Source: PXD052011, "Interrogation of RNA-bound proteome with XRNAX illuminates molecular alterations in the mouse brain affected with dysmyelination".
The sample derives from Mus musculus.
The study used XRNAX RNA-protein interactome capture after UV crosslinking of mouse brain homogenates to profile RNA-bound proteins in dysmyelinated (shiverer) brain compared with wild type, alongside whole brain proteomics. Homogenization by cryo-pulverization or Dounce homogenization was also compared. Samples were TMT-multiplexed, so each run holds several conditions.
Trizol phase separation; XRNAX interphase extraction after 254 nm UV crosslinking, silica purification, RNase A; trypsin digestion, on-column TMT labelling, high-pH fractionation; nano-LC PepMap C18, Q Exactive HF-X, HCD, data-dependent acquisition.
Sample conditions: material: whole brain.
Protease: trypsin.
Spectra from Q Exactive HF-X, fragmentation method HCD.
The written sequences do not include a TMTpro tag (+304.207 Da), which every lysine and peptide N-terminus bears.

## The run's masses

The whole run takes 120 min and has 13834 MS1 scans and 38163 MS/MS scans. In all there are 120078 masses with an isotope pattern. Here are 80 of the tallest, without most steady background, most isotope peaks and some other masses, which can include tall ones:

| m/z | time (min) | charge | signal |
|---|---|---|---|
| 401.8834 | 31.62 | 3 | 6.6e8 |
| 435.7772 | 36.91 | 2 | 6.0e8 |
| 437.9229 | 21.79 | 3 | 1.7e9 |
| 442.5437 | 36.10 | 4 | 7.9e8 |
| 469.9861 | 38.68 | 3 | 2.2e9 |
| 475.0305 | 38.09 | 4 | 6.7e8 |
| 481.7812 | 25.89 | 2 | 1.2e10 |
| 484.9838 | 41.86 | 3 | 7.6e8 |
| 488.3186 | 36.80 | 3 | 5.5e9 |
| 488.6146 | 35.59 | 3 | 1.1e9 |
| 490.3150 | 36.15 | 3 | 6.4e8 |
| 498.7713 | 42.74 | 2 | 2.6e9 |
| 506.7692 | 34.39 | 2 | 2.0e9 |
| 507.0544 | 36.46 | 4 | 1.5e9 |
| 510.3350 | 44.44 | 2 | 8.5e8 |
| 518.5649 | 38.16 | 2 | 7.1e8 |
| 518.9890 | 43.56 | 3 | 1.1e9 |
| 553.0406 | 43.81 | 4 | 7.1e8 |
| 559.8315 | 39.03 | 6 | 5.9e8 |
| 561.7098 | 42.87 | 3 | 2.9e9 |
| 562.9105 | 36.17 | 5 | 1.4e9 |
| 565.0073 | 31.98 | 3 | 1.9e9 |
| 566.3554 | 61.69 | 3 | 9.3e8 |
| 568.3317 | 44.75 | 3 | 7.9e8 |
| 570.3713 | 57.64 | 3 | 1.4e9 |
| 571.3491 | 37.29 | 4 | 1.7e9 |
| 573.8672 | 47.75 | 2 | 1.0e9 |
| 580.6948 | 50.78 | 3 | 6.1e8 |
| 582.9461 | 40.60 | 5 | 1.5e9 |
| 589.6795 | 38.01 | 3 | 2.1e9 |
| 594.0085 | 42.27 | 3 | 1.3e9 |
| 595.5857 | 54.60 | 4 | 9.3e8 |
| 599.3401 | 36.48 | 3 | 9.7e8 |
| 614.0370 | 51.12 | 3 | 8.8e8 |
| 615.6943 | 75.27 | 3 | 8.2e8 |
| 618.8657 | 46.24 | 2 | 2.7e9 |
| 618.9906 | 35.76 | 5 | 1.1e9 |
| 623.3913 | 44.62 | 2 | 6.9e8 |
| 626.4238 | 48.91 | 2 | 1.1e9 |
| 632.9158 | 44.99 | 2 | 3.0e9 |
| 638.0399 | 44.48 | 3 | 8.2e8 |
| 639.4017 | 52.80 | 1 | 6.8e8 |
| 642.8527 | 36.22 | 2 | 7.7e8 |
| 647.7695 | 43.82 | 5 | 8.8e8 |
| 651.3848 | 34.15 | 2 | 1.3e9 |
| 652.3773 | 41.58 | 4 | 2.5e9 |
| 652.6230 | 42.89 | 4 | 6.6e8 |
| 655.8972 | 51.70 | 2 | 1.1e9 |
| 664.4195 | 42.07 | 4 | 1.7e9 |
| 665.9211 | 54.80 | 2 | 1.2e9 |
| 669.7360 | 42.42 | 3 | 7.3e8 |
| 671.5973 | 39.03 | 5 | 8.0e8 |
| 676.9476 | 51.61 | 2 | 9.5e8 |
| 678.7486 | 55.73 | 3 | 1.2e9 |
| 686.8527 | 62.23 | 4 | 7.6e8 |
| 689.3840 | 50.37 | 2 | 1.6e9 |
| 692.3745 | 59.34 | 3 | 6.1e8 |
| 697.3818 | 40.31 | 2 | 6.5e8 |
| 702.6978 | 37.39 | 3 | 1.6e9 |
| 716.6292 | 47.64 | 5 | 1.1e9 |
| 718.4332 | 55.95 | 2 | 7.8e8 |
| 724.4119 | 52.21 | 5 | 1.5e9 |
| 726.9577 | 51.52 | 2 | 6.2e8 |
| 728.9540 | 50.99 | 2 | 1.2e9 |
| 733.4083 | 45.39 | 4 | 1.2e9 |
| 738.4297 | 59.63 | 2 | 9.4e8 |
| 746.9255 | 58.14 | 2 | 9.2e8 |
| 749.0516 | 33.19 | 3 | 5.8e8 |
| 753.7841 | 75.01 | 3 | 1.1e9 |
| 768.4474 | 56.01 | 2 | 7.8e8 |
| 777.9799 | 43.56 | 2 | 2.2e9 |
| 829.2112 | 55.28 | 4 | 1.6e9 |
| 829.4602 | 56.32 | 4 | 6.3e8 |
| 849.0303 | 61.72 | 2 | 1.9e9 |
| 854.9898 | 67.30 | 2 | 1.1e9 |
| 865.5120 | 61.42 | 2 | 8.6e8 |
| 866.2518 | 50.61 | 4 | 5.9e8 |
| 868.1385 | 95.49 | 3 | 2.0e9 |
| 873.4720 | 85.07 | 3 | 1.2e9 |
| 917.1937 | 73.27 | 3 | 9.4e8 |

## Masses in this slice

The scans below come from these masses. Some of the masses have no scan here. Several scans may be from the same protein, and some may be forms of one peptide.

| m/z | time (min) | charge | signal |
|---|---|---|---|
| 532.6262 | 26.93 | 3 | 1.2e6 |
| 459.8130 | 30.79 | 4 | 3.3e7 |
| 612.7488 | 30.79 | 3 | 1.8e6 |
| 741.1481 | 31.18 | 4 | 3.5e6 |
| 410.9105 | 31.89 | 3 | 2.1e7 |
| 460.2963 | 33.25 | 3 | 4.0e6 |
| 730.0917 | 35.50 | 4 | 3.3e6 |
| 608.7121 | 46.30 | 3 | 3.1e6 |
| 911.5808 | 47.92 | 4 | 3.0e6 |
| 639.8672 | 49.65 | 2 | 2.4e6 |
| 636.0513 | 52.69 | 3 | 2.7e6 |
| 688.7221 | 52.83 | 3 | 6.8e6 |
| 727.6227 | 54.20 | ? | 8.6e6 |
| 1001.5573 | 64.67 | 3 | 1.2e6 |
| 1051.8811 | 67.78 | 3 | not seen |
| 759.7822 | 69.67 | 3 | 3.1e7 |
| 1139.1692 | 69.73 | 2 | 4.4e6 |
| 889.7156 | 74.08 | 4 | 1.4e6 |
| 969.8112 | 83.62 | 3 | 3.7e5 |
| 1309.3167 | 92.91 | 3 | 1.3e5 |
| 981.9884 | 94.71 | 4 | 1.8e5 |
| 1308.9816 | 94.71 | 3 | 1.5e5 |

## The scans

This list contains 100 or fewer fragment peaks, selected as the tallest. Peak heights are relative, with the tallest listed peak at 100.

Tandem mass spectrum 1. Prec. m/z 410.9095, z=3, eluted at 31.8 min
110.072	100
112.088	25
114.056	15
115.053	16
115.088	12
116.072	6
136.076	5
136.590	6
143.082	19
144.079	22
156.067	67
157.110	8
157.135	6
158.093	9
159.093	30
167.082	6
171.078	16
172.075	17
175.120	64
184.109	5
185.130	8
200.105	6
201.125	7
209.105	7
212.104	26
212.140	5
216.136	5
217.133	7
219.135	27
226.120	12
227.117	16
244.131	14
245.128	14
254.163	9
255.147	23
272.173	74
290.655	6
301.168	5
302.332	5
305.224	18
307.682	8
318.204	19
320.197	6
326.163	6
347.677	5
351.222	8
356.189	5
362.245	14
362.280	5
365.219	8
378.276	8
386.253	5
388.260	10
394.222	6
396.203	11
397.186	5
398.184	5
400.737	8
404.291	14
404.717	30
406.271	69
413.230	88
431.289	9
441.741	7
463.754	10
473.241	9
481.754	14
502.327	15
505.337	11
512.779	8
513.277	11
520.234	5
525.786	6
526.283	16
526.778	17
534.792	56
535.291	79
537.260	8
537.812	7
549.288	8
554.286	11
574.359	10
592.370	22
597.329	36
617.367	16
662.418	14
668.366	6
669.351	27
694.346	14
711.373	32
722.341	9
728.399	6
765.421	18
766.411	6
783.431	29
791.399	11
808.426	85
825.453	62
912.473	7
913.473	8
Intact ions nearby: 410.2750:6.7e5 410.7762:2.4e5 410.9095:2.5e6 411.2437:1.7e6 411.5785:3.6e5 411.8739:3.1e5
Peptide candidates:
#1 TPNWRPR 0.98
Peaks accounted for: 175.12 = y1, 272.17 = y2, 136.59 = y2 2+, 307.68 = y4 2+, 728.40 = y5, 825.45 = y6, 413.23 = y6 2+, 617.37 = b3, 157.11 = y1-H2O, 158.09 = y1-NH3, 254.16 = y2-H2O, 255.15 = y2-NH3, 597.33 = y4-NH3, 711.37 = y5-NH3, 356.19 = y5-NH3 2+, 808.43 = y6-NH3, 404.72 = y6-NH3 2+, 398.18 = internal PNW, 554.29 = internal PNWR, 112.09 = imm. R-NH3, 159.09 = imm. W

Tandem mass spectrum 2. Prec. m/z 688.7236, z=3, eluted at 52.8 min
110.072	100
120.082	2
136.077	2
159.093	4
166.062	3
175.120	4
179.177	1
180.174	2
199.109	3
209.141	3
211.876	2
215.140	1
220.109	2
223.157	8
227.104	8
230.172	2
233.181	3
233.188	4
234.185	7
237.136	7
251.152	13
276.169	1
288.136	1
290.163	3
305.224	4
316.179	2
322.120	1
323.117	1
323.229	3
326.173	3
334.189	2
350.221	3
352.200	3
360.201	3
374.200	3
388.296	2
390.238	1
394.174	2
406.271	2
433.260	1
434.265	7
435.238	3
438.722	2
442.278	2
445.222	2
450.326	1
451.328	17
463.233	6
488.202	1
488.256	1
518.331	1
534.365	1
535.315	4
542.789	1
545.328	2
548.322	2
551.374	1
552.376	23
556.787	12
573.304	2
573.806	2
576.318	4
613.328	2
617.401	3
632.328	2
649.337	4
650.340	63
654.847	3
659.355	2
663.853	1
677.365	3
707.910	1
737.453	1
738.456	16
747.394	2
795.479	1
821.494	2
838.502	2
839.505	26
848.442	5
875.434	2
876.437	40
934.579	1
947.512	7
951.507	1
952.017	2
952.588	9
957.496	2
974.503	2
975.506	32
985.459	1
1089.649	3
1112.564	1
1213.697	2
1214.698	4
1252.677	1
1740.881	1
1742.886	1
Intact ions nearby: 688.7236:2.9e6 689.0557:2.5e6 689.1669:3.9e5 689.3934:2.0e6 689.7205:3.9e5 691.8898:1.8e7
Peptide candidates:
#1 ETDPEVHLTWTK 0.99
Peaks accounted for: 451.33 = y1, 552.38 = y2, 738.46 = y3, 839.51 = y4, 952.59 = y5, 1089.65 = y6, 545.33 = y6 2+, 707.91 = y9 2+, 434.27 = b1, 535.32 = b2, 650.34 = b3, 747.39 = b4, 876.44 = b5, 975.51 = b6, 1112.56 = b7, 556.79 = b7 2+, 613.33 = b8 2+, 663.85 = b9 2+, 534.37 = y2-H2O, 821.49 = y4-H2O, 934.58 = y5-H2O, 632.33 = b3-H2O, 957.50 = b6-H2O, 654.85 = b9-H2O 2+, 406.27 = a1, 848.44 = a5, 947.51 = a6, 199.11 = internal PE-CO, 209.14 = internal VH-CO, 215.14 = internal LT, 223.16 = internal HL-CO, 227.10 = internal PE, 237.14 = internal VH, 251.15 = internal HL, 288.14 = internal TW, 326.17 = internal PEV, 334.19 = internal HLT-H2O, 350.22 = internal VHL, 352.20 = internal HLT, 463.23 = internal PEVH, 576.32 = internal PEVHL, 677.37 = internal PEVHLT, 110.07 = imm. H, 159.09 = imm. W

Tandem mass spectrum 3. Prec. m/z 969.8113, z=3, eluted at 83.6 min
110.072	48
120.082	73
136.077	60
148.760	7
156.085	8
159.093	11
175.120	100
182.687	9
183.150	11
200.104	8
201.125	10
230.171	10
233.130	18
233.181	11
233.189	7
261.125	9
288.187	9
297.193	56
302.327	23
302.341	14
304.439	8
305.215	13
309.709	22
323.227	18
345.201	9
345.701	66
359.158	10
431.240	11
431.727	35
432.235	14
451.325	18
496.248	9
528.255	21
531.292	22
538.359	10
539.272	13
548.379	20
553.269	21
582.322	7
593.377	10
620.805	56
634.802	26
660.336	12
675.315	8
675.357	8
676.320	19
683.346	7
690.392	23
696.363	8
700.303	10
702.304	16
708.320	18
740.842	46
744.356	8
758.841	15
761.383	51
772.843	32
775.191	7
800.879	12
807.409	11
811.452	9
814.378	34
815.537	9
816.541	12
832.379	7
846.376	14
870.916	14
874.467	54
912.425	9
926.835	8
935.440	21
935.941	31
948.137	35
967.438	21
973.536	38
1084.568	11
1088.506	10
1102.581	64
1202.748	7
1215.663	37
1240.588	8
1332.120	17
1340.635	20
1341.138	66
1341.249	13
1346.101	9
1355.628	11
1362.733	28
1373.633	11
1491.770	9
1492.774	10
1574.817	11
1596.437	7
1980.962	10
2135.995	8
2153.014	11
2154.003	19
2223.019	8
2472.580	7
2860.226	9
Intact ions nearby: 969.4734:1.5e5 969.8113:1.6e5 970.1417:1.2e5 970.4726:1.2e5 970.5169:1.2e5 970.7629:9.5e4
Peptide candidates:
#1 NRN(deam)GDENYM(ox)EFLEVLTEQLDR with an M+1 precursor 0.90
Peaks accounted for: 175.12 = y1, 531.29 = y4, 660.34 = y5, 761.38 = y6, 874.47 = y7, 973.54 = y8, 1102.58 = y9, 1215.66 = y10, 1362.73 = y11, 1491.77 = y12, 288.19 = b2 2+, 690.39 = b3, 345.70 = b3 2+, 431.73 = b5 2+, 496.25 = b6 2+, 553.27 = b7 2+, 634.80 = b8 2+, 708.32 = b9 2+, 772.84 = b10 2+, 846.38 = b11 2+, 967.44 = b13 2+, 744.36 = y6-NH3, 1084.57 = y9-H2O, 1574.82 = y13-CH4SO, 1980.96 = y16-CH4SO, 2153.01 = y18-CH4SO, 1088.51 = b7-NH3, 948.14 = precursor-CH4SO 3+, 359.16 = internal TEQ, 120.08 = imm. F, 136.08 = imm. Y, 305.22 = cleaved tag, 1492.77 = y12 isotope, 2154.00 = y18-CH4SO isotope

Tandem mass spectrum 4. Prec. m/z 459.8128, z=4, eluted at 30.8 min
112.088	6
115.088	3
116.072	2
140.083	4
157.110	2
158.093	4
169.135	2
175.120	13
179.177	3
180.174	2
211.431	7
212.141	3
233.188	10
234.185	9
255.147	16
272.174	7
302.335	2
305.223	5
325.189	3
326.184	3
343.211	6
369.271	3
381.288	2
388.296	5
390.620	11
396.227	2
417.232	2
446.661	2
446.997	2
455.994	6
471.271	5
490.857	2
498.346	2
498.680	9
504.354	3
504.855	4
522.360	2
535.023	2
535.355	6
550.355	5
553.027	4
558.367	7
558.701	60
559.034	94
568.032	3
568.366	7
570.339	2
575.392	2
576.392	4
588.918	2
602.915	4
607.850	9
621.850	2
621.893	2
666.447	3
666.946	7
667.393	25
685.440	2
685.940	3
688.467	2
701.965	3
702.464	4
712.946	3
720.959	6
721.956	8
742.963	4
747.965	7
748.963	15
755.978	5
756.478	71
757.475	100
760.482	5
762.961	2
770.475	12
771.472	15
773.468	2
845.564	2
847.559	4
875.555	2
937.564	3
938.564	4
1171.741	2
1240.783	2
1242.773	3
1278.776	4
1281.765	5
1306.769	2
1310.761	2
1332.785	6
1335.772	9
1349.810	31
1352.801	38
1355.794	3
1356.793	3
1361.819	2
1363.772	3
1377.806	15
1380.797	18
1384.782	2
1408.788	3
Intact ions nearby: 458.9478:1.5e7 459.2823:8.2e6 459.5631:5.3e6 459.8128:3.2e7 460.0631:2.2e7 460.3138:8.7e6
Peptide candidates:
#1 KKPVQAPR 0.90
Peaks accounted for: 175.12 = y1, 272.17 = y2, 343.21 = y3, 471.27 = y4, 570.34 = y5, 667.39 = y6, 550.36 = y7 2+, 157.11 = y1-H2O, 158.09 = y1-NH3, 255.15 = y2-NH3, 326.18 = y3-NH3, 112.09 = imm. R-NH3

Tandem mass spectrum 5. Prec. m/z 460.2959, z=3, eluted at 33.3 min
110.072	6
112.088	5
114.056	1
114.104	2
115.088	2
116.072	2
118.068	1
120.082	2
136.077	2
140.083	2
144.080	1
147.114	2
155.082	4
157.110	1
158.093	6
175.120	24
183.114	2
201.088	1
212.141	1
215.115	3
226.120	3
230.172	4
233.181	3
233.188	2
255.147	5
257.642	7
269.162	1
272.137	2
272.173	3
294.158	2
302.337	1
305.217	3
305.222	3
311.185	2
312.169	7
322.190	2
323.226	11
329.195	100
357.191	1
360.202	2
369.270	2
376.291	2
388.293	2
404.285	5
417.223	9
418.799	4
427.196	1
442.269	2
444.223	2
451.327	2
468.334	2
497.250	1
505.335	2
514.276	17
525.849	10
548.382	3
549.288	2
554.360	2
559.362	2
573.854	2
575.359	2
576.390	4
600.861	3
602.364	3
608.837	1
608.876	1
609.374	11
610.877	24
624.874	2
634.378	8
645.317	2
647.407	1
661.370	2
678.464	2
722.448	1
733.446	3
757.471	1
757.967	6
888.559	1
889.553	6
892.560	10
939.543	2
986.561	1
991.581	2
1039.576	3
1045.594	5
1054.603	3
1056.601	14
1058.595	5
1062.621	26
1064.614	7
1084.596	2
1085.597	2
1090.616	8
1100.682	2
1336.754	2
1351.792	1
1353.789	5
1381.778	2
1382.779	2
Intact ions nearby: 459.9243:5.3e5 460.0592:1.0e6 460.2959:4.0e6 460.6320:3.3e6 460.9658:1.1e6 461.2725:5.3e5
Peptide candidates:
#1 VKVDGPR 0.99
Peaks accounted for: 175.12 = y1, 272.17 = y2, 329.20 = y3, 444.22 = y4, 404.29 = b1, 418.80 = b2 2+, 468.33 = b3 2+, 525.85 = b4 2+, 554.36 = b5 2+, 157.11 = y1-H2O, 158.09 = y1-NH3, 255.15 = y2-NH3, 311.19 = y3-H2O, 312.17 = y3-NH3, 427.20 = y4-NH3, 376.29 = a1, 647.41 = internal KVD, 112.09 = imm. R-NH3, 305.22 = cleaved tag

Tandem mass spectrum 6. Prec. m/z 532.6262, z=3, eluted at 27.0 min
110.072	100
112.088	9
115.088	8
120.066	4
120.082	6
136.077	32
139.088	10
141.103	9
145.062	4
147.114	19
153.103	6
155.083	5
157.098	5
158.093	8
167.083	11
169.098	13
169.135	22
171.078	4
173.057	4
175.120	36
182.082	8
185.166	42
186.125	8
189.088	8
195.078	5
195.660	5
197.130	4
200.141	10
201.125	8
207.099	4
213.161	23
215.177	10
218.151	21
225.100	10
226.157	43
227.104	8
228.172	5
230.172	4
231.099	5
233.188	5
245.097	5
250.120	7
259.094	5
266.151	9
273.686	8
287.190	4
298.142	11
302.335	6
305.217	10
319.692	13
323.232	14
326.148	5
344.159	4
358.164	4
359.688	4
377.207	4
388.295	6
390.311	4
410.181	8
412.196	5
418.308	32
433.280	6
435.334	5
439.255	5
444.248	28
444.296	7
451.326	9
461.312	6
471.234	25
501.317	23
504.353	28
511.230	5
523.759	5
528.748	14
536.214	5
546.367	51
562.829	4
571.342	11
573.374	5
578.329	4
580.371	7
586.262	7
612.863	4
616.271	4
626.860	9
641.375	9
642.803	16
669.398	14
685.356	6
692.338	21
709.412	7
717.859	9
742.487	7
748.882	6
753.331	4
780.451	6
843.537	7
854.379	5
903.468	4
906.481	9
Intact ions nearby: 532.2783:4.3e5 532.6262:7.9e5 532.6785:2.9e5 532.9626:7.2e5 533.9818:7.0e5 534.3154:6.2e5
Peptide candidates:
#1 IQPVTHSGQHST 0.99
Peaks accounted for: 120.07 = y1, 207.10 = y2, 344.16 = y3, 616.27 = y6, 753.33 = y7, 854.38 = y8, 418.31 = b1, 546.37 = b2, 742.49 = b4, 843.54 = b5, 562.83 = b8 2+, 626.86 = b9 2+, 189.09 = y2-H2O, 326.15 = y3-H2O, 511.23 = y5-H2O, 390.31 = a1, 110.07 = imm. H, 305.22 = cleaved tag

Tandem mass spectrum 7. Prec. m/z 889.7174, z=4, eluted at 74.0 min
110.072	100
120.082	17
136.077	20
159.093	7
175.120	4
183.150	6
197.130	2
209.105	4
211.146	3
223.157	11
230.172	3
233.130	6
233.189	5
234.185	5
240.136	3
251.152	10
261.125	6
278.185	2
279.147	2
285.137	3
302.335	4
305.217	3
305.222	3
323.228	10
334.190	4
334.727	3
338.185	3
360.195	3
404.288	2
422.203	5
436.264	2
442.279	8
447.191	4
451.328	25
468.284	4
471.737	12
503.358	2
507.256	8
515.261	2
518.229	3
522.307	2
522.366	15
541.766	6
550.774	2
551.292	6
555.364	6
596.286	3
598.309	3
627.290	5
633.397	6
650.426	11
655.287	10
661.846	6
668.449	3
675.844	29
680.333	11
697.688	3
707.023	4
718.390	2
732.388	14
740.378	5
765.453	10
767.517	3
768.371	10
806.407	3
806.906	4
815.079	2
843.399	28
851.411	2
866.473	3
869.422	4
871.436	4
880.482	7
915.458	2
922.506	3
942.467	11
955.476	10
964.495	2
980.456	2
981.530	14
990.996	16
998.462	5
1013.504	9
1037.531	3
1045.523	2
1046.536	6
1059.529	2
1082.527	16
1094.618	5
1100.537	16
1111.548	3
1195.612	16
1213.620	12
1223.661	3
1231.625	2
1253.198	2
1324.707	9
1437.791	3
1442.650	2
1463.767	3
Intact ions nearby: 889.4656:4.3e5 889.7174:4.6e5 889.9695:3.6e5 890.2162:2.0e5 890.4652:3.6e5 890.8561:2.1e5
Peptide candidates:
#1 MDEYVASLHLPSFDAHLTELTDDQAK with an M+1 precursor 0.99
Peaks accounted for: 451.33 = y1, 522.37 = y2, 650.43 = y3, 765.45 = y4, 880.48 = y5, 981.53 = y6, 1094.62 = y7, 1223.66 = y8, 1324.71 = y9, 1437.79 = y10, 1046.54 = y16 2+, 436.26 = b1, 551.29 = b2, 680.33 = b3, 843.40 = b4, 942.47 = b5, 1013.50 = b6, 1100.54 = b7, 1213.62 = b8, 675.84 = b9 2+, 1463.77 = b10, 732.39 = b10 2+, 955.48 = b14 2+, 991.00 = b15 2+, 1059.53 = b16 2+, 633.40 = y3-NH3, 964.50 = y6-NH3, 1037.53 = y16-H2O 2+, 1082.53 = b7-H2O, 1195.61 = b8-H2O, 183.15 = internal LP-CO, 209.11 = internal AH, 211.15 = internal LP, 223.16 = internal LH-CO, 251.15 = internal LH, 338.19 = internal SLH, 447.19 = internal PSFD, 518.23 = internal PSFDA, 655.29 = internal PSFDAH, 110.07 = imm. H, 120.08 = imm. F, 136.08 = imm. Y, 305.22 = cleaved tag

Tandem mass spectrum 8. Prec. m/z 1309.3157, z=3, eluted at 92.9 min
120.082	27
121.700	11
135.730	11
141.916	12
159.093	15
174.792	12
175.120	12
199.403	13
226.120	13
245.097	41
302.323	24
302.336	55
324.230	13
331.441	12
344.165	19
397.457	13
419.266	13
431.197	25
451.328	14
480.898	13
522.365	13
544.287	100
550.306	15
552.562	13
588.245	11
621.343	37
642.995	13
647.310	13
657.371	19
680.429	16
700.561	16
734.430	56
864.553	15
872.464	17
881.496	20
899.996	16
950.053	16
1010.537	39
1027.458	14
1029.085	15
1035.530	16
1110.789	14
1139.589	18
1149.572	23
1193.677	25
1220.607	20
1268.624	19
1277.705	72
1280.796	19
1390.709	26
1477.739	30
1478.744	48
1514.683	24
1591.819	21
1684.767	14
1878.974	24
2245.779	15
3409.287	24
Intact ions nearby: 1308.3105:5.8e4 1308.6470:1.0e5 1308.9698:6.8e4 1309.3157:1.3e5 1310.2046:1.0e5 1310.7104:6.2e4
Peptide candidates:
#1 NMALFEEEMDTSPM(ox)VSSLLSGLANYTNLPQGSR with an M+3 precursor 0.85
#2 NMALFEEEMDTSP(ox)MVSSLLSGLANYTNLPQGSR with an M+3 precursor 0.10
Localization is not certain.
Peaks accounted for, taking the likeliest candidate: 175.12 = y1, 544.29 = y5, 657.37 = y6, 872.46 = y8, 1035.53 = y9, 1149.57 = y10, 1220.61 = y11, 1390.71 = y13, 1477.74 = y14, 419.27 = b1, 550.31 = b2, 621.34 = b3, 734.43 = b4, 881.50 = b5, 1010.54 = b6, 1139.59 = b7, 1268.62 = b8, 1514.68 = b10, 1684.77 = b12-H2O, 226.12 = internal PQ, 245.10 = internal PM(ox), 344.17 = internal PM(ox)V, 431.20 = internal SPM(ox)V, 120.08 = imm. F, 1478.74 = y14 isotope

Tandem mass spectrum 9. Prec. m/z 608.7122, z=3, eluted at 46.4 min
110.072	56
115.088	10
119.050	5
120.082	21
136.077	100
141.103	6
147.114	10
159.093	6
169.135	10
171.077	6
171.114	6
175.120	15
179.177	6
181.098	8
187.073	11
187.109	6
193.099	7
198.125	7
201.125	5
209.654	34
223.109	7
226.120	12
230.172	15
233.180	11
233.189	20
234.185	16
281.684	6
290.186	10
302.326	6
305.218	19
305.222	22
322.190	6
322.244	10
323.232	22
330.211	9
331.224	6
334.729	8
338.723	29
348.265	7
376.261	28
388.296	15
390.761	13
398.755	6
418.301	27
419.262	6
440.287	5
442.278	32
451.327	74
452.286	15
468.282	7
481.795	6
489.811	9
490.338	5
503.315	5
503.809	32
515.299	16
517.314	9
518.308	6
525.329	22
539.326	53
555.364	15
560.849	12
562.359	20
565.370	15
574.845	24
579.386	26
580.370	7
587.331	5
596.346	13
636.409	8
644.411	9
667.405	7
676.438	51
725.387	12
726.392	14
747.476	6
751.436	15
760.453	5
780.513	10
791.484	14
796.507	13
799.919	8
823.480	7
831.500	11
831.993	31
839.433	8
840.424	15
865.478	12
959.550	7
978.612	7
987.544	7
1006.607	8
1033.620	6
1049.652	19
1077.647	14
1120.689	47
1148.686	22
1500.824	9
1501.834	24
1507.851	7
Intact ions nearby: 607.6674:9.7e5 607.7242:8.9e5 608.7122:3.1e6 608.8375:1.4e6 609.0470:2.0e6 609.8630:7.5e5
Peptide candidates:
#1 RISFPTAAPQK 0.98
Peaks accounted for: 451.33 = y1, 579.39 = y2, 676.44 = y3, 338.72 = y3 2+, 747.48 = y4, 331.22 = b3 2+, 1006.61 = b6, 503.81 = b6 2+, 1077.65 = b7, 539.33 = b7 2+, 1148.69 = b8, 574.85 = b8 2+, 562.36 = y2-NH3, 281.68 = y2-NH3 2+, 330.21 = y3-NH3 2+, 644.41 = b3-NH3, 791.48 = b4-NH3, 978.61 = a6, 1049.65 = a7, 1120.69 = a8, 120.08 = imm. F, 305.22 = cleaved tag

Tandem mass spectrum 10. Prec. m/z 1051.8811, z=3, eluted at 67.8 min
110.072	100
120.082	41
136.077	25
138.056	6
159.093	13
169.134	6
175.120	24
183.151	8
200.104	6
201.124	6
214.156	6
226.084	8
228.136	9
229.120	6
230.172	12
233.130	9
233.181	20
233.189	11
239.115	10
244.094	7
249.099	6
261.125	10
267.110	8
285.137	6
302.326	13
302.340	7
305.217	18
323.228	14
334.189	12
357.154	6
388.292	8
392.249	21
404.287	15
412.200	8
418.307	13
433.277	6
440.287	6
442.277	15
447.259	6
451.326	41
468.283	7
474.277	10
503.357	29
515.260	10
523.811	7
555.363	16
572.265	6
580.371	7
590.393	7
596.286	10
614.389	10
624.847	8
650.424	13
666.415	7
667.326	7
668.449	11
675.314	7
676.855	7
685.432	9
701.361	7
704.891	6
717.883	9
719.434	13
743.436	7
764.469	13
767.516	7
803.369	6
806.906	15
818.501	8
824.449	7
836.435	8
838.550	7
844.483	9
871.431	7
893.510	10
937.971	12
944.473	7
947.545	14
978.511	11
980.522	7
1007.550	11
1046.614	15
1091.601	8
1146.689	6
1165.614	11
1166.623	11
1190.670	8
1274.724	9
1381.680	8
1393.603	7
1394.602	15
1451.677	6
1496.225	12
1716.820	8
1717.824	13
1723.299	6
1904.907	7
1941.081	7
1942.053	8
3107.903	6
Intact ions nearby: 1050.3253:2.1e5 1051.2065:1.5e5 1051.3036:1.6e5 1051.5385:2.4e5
Peptide candidates:
#1 ITAEVEVVEMHESDISAYTYEK with an M+2 precursor 0.99
Peaks accounted for: 451.33 = y1, 580.37 = y2, 743.44 = y3, 844.48 = y4, 1007.55 = y5, 1165.61 = y7, 418.31 = b1, 590.39 = b3, 719.43 = b4, 818.50 = b5, 947.55 = b6, 1046.61 = b7, 1274.72 = b9, 836.44 = b12 2+, 110.07 = imm. H, 136.08 = imm. Y, 305.22 = cleaved tag, 1166.62 = y7 isotope

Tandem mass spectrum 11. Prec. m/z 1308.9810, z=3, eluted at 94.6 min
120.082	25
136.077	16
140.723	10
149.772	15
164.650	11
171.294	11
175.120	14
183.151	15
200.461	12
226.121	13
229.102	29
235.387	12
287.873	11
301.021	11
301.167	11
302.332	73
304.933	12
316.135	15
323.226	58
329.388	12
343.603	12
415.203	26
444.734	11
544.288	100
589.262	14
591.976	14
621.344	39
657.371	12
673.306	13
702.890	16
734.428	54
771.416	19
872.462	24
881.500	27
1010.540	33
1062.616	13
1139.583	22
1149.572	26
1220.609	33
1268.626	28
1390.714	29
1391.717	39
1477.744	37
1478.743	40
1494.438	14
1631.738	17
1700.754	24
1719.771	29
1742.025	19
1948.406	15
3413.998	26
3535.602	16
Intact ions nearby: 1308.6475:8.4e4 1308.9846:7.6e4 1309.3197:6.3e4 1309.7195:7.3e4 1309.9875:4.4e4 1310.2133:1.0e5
Peptide candidates:
#1 NMALFEEEM(ox)DTSPMVSSLLSGLANYTNLPQGSR with an M+2 precursor 0.95
Peaks accounted for: 175.12 = y1, 544.29 = y5, 657.37 = y6, 771.42 = y7, 872.46 = y8, 1149.57 = y10, 1220.61 = y11, 1390.71 = y13, 1477.74 = y14, 621.34 = b3, 734.43 = b4, 881.50 = b5, 1010.54 = b6, 1139.58 = b7, 1268.63 = b8, 1631.74 = b11, 301.17 = y3-H2O, 1700.75 = b12-H2O, 226.12 = internal PQ, 229.10 = internal PM, 316.14 = internal SPM, 415.20 = internal SPMV, 120.08 = imm. F, 136.08 = imm. Y, 1391.72 = y13 isotope, 1478.74 = y14 isotope

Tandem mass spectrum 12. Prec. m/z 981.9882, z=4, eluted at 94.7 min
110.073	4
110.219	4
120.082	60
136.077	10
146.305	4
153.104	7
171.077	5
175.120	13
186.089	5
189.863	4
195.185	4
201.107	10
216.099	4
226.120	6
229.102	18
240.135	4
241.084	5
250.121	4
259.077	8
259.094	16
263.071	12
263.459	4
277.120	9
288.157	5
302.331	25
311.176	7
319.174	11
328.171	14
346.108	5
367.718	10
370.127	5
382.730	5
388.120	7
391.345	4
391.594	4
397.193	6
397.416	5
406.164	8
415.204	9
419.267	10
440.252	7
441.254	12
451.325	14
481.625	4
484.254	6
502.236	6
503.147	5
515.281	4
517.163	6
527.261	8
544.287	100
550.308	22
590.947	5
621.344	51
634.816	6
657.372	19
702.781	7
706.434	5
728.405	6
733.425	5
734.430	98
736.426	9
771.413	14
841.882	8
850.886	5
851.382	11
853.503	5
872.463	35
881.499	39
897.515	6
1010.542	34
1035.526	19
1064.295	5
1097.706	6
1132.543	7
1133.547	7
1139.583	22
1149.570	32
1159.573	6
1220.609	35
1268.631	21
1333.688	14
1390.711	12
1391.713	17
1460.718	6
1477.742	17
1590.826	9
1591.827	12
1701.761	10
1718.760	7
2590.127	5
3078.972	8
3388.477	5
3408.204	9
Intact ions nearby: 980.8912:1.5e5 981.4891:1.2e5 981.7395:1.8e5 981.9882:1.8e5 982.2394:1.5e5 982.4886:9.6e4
Peptide candidates:
#1 NMALFEEEM(ox)DTSPMVSSLLSGLANYTNLPQGSR with an M+2 precursor 0.80
#2 NMALFEEEMDTSPM(ox)VSSLLSGLANYTNLPQGSR with an M+2 precursor 0.15
Localization is not certain.
Peaks accounted for, taking the likeliest candidate: 175.12 = y1, 319.17 = y3, 544.29 = y5, 657.37 = y6, 771.41 = y7, 872.46 = y8, 1035.53 = y9, 1149.57 = y10, 1220.61 = y11, 1333.69 = y12, 1390.71 = y13, 1477.74 = y14, 1590.83 = y15, 419.27 = b1, 550.31 = b2, 621.34 = b3, 734.43 = b4, 881.50 = b5, 1010.54 = b6, 1139.58 = b7, 1268.63 = b8, 1718.76 = b12, 527.26 = y5-NH3, 1132.54 = y10-NH3, 1460.72 = y14-NH3, 1701.76 = b12-NH3, 853.50 = a5, 186.09 = internal AN, 201.11 = internal PM-CO, 216.10 = internal TN, 226.12 = internal PQ, 229.10 = internal PM, 241.08 = internal EE-H2O, 259.09 = internal EE, 263.07 = internal M(ox)D, 277.12 = internal FE, 288.16 = internal SSL, 328.17 = internal PMV, 406.16 = internal FEE, 415.20 = internal SPMV, 502.24 = internal PMVSS, 120.08 = imm. F, 136.08 = imm. Y, 1133.55 = y10-NH3 isotope, 1391.71 = y13 isotope, 1591.83 = y15 isotope

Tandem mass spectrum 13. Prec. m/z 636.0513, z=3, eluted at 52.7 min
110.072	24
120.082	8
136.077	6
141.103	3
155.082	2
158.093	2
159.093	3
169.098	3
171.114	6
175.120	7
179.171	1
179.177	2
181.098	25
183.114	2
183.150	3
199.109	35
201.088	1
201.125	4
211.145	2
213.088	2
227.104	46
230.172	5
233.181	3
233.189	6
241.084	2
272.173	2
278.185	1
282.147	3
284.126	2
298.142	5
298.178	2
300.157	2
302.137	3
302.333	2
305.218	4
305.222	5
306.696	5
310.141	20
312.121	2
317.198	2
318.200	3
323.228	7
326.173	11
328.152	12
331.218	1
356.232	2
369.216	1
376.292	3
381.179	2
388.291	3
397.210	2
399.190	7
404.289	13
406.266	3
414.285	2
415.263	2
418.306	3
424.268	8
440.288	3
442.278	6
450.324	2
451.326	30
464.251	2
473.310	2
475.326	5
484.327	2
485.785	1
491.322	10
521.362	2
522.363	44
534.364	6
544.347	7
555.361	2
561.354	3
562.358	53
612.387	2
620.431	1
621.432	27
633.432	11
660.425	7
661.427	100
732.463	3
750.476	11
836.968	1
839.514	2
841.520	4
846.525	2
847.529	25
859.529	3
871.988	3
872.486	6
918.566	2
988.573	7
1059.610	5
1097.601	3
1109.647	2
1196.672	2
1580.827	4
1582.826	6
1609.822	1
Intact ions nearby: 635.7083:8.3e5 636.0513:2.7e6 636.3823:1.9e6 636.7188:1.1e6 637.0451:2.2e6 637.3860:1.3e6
Peptide candidates:
#1 VSAVPTEAPEVAK 0.99
Peaks accounted for: 451.33 = y1, 522.36 = y2, 621.43 = y3, 750.48 = y4, 847.53 = y5, 424.27 = y5 2+, 918.57 = y6, 404.29 = b1, 491.32 = b2, 562.36 = b3, 661.43 = b4, 859.53 = b6, 988.57 = b7, 1059.61 = b8, 732.46 = y4-H2O, 415.26 = y5-H2O 2+, 473.31 = b2-H2O, 544.35 = b3-H2O, 841.52 = b6-H2O, 376.29 = a1, 534.36 = a3, 633.43 = a4, 141.10 = internal AP-CO, 169.10 = internal AP, 171.11 = internal AV, 181.10 = internal PT-H2O, 199.11 = internal PT, 201.09 = internal EA, 227.10 = internal PE, 282.15 = internal EVA-H2O, 284.13 = internal TEA-H2O, 298.14 = internal EAP, 298.18 = internal VPT, 300.16 = internal EVA, 302.14 = internal TEA, 310.14 = internal PTE-H2O, 326.17 = internal PEV, 328.15 = internal PTE, 369.22 = internal AVPT, 397.21 = internal APEV, 399.19 = internal PTEA, 305.22 = cleaved tag

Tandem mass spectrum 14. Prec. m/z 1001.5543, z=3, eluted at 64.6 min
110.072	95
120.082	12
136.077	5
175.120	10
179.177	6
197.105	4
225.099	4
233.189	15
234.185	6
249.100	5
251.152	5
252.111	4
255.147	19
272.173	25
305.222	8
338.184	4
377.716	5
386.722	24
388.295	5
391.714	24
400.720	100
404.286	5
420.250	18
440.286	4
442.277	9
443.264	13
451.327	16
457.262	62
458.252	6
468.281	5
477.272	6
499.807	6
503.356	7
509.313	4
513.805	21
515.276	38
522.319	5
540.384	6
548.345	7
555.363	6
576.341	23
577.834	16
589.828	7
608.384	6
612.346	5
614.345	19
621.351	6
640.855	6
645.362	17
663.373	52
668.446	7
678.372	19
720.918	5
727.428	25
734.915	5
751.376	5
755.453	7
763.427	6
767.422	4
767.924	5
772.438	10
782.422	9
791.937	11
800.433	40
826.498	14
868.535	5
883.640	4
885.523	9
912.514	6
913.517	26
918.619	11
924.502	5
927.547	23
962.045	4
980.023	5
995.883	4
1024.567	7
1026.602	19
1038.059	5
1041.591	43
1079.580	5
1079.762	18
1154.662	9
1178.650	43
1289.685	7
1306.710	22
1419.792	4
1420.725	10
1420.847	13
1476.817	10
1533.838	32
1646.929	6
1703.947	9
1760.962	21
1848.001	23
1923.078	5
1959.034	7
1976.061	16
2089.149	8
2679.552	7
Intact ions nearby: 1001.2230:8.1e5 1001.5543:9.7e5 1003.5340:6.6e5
Peptide candidates:
#1 DGVSHLIQSGGLGGLQHNTVLVGWPR with an M+1 precursor 0.99
Peaks accounted for: 175.12 = y1, 272.17 = y2, 458.25 = y3, 515.28 = y4, 614.35 = y5, 727.43 = y6, 826.50 = y7, 927.55 = y8, 1041.59 = y9, 1178.65 = y10, 589.83 = y10 2+, 1306.71 = y11, 1419.79 = y12, 1476.82 = y13, 1533.84 = y14, 767.42 = y14 2+, 1646.93 = y15, 1703.95 = y16, 1760.96 = y17, 1848.00 = y18, 924.50 = y18 2+, 1976.06 = y19, 2089.15 = y20, 420.25 = b1, 477.27 = b2, 576.34 = b3, 663.37 = b4, 800.43 = b5, 400.72 = b5 2+, 913.52 = b6, 457.26 = b6 2+, 1026.60 = b7, 513.81 = b7 2+, 1154.66 = b8, 577.83 = b8 2+, 621.35 = b9 2+, 678.37 = b11 2+, 734.92 = b12 2+, 763.43 = b13 2+, 791.94 = b14 2+, 912.51 = b16 2+, 1038.06 = b18 2+, 255.15 = y2-NH3, 1024.57 = y9-NH3, 1289.69 = y11-NH3, 1959.03 = y19-NH3, 980.02 = y19-NH3 2+, 645.36 = b4-H2O, 782.42 = b5-H2O, 391.71 = b5-H2O 2+, 612.35 = b9-H2O 2+, 640.86 = b10-H2O 2+, 1079.58 = b19-H2O 2+, 548.35 = a3, 772.44 = a5, 885.52 = a6, 197.11 = internal SH-CO, 225.10 = internal SH, 251.15 = internal HL, 252.11 = internal HN, 338.18 = internal SHL, 110.07 = imm. H, 767.92 = y14 2+ isotope

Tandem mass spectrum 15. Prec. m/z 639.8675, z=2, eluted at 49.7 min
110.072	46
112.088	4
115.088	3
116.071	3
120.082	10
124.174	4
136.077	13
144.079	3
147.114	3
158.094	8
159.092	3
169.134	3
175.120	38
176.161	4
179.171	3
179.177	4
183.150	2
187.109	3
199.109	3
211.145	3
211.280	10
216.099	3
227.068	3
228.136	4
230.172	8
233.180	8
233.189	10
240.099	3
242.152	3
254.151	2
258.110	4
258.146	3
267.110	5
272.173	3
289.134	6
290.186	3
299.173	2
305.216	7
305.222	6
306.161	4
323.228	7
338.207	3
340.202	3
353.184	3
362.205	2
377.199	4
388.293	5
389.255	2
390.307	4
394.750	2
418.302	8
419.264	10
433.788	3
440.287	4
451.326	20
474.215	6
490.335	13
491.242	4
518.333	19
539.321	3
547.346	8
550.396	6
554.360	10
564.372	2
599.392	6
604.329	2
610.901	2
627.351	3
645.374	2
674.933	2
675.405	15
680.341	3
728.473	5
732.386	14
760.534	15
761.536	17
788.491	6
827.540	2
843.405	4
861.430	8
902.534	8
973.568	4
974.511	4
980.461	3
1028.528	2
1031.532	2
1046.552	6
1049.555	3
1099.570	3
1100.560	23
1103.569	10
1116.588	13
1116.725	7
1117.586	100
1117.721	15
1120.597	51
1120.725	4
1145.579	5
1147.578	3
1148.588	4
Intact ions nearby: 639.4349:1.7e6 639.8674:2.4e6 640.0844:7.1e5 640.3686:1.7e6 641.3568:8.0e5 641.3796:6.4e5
Peptide candidates:
#1 LEQLNAMR 0.99
Peaks accounted for: 175.12 = y1, 306.16 = y2, 377.20 = y3, 491.24 = y4, 604.33 = y5, 732.39 = y6, 861.43 = y7, 418.30 = b1, 547.35 = b2, 675.41 = b3, 788.49 = b4, 902.53 = b5, 973.57 = b6, 158.09 = y1-NH3, 289.13 = y2-NH3, 474.22 = y4-NH3, 390.31 = a1, 112.09 = imm. R-NH3, 305.22 = cleaved tag
Likely interfering peptide: GGVPLVK [z=2] - 419.26 = b2, 451.33 = y1, 518.33 = b3, 550.40 = y2, 728.47 = b5, 760.53 = y4, 827.54 = b6

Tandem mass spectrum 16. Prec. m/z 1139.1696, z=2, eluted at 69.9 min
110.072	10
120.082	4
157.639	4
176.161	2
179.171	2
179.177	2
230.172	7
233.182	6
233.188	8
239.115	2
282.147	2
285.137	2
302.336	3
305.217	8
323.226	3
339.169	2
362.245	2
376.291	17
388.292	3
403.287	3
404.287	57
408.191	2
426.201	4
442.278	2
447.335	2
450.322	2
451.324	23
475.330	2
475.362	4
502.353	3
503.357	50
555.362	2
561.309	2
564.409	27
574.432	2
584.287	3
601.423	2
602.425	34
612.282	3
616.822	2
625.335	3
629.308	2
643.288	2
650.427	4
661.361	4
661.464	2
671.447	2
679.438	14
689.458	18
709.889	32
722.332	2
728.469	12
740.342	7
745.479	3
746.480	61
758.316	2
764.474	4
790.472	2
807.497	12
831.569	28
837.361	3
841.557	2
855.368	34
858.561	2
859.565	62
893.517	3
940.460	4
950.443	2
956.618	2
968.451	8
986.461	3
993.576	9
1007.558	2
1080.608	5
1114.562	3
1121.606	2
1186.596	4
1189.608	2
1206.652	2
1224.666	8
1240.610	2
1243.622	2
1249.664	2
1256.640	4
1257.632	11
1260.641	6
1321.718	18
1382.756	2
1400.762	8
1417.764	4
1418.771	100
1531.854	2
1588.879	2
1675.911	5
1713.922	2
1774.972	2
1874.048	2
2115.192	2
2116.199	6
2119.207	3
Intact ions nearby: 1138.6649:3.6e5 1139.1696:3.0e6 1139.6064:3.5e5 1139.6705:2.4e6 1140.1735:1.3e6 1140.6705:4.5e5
Peptide candidates:
#1 VVVSGLPPSGSWQDLK 0.99
Peaks accounted for: 451.32 = y1, 564.41 = y2, 679.44 = y3, 807.50 = y4, 993.58 = y5, 1080.61 = y6, 1224.67 = y8, 1321.72 = y9, 661.36 = y9 2+, 1418.77 = y10, 709.89 = y10 2+, 1531.85 = y11, 1588.88 = y12, 1675.91 = y13, 1774.97 = y14, 1874.05 = y15, 404.29 = b1, 503.36 = b2, 602.43 = b3, 689.46 = b4, 746.48 = b5, 859.57 = b6, 956.62 = b7, 1713.92 = b14, 790.47 = y4-NH3, 1206.65 = y8-H2O, 1400.76 = y10-H2O, 671.45 = b4-H2O, 728.47 = b5-H2O, 841.56 = b6-H2O, 376.29 = a1, 475.36 = a2, 574.43 = a3, 661.46 = a4, 831.57 = a6, 282.15 = internal PPS, 339.17 = internal PPSG, 426.20 = internal PPSGS, 612.28 = internal PPSGSW, 643.29 = internal PSGSWQ, 305.22 = cleaved tag

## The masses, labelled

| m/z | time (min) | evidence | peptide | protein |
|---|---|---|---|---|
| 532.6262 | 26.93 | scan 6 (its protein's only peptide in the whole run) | IQPVTHSGQHST | Drd1 (rests on one peptide) |
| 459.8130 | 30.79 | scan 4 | KKPVQAPR | Slc12a5 |
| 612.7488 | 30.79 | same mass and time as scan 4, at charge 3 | KKPVQAPR | Slc12a5 |
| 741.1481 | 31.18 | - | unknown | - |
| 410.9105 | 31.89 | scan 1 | TPNWRPR | Slc12a5 (or a close relative) |
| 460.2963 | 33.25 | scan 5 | VKVDGPR | Srsf1 |
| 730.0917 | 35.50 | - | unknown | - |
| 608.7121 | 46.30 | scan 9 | RISFPTAAPQK | Unc13a |
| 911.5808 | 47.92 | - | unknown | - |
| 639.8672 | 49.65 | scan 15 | LEQLNAMR | Unc13a |
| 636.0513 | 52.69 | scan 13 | VSAVPTEAPEVAK | Unc13a |
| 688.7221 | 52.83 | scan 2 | ETDPEVHLTWTK | Slc12a5 |
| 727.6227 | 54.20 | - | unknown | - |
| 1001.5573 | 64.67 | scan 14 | DGVSHLIQSGGLGGLQHNTVLVGWPR with an M+1 precursor | Slc12a5 |
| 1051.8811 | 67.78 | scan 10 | ITAEVEVVEMHESDISAYTYEK with an M+2 precursor | Slc12a5 |
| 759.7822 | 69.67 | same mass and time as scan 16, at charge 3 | VVVSGLPPSGSWQDLK | Srsf1 |
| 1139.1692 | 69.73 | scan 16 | VVVSGLPPSGSWQDLK | Srsf1 |
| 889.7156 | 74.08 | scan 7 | MDEYVASLHLPSFDAHLTELTDDQAK with an M+1 precursor | Ahcyl1 |
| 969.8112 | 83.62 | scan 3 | NRN(deam)GDENYM(ox)EFLEVLTEQLDR with an M+1 precursor | Slc12a5 |
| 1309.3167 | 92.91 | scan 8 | NMALFEEEMDTSPM(ox)VSSLLSGLANYTNLPQGSR with an M+3 precursor (site uncertain) | Slc12a5 |
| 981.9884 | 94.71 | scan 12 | NMALFEEEM(ox)DTSPMVSSLLSGLANYTNLPQGSR with an M+2 precursor (site uncertain) | Slc12a5 |
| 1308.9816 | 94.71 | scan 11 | NMALFEEEM(ox)DTSPMVSSLLSGLANYTNLPQGSR with an M+2 precursor | Slc12a5 |

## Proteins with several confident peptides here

- Scans 1, 2, 3, 4, 8, 10, 11, 12 and 14: 7 peptides of Solute carrier family 12 member 5 (Slc12a5, Q91V14). These scans cover residues 67-99, 112-119, 607-613, 775-800, 907-928, 1021-1032 and 1102-1122 of its 1138 residues. 1 of the peptides could also come from a close relative.
- Scans 5 and 16: 2 peptides of Serine/arginine-rich splicing factor 1 (Srsf1, Q6PDM2). These scans cover residues 123-138 and 192-198 of its 248 residues.
- Scans 9, 13 and 15: 3 peptides of Protein unc-13 homolog A (Unc13a, Q4KUS2). These scans cover residues 145-152, 383-393 and 397-409 of its 1712 residues.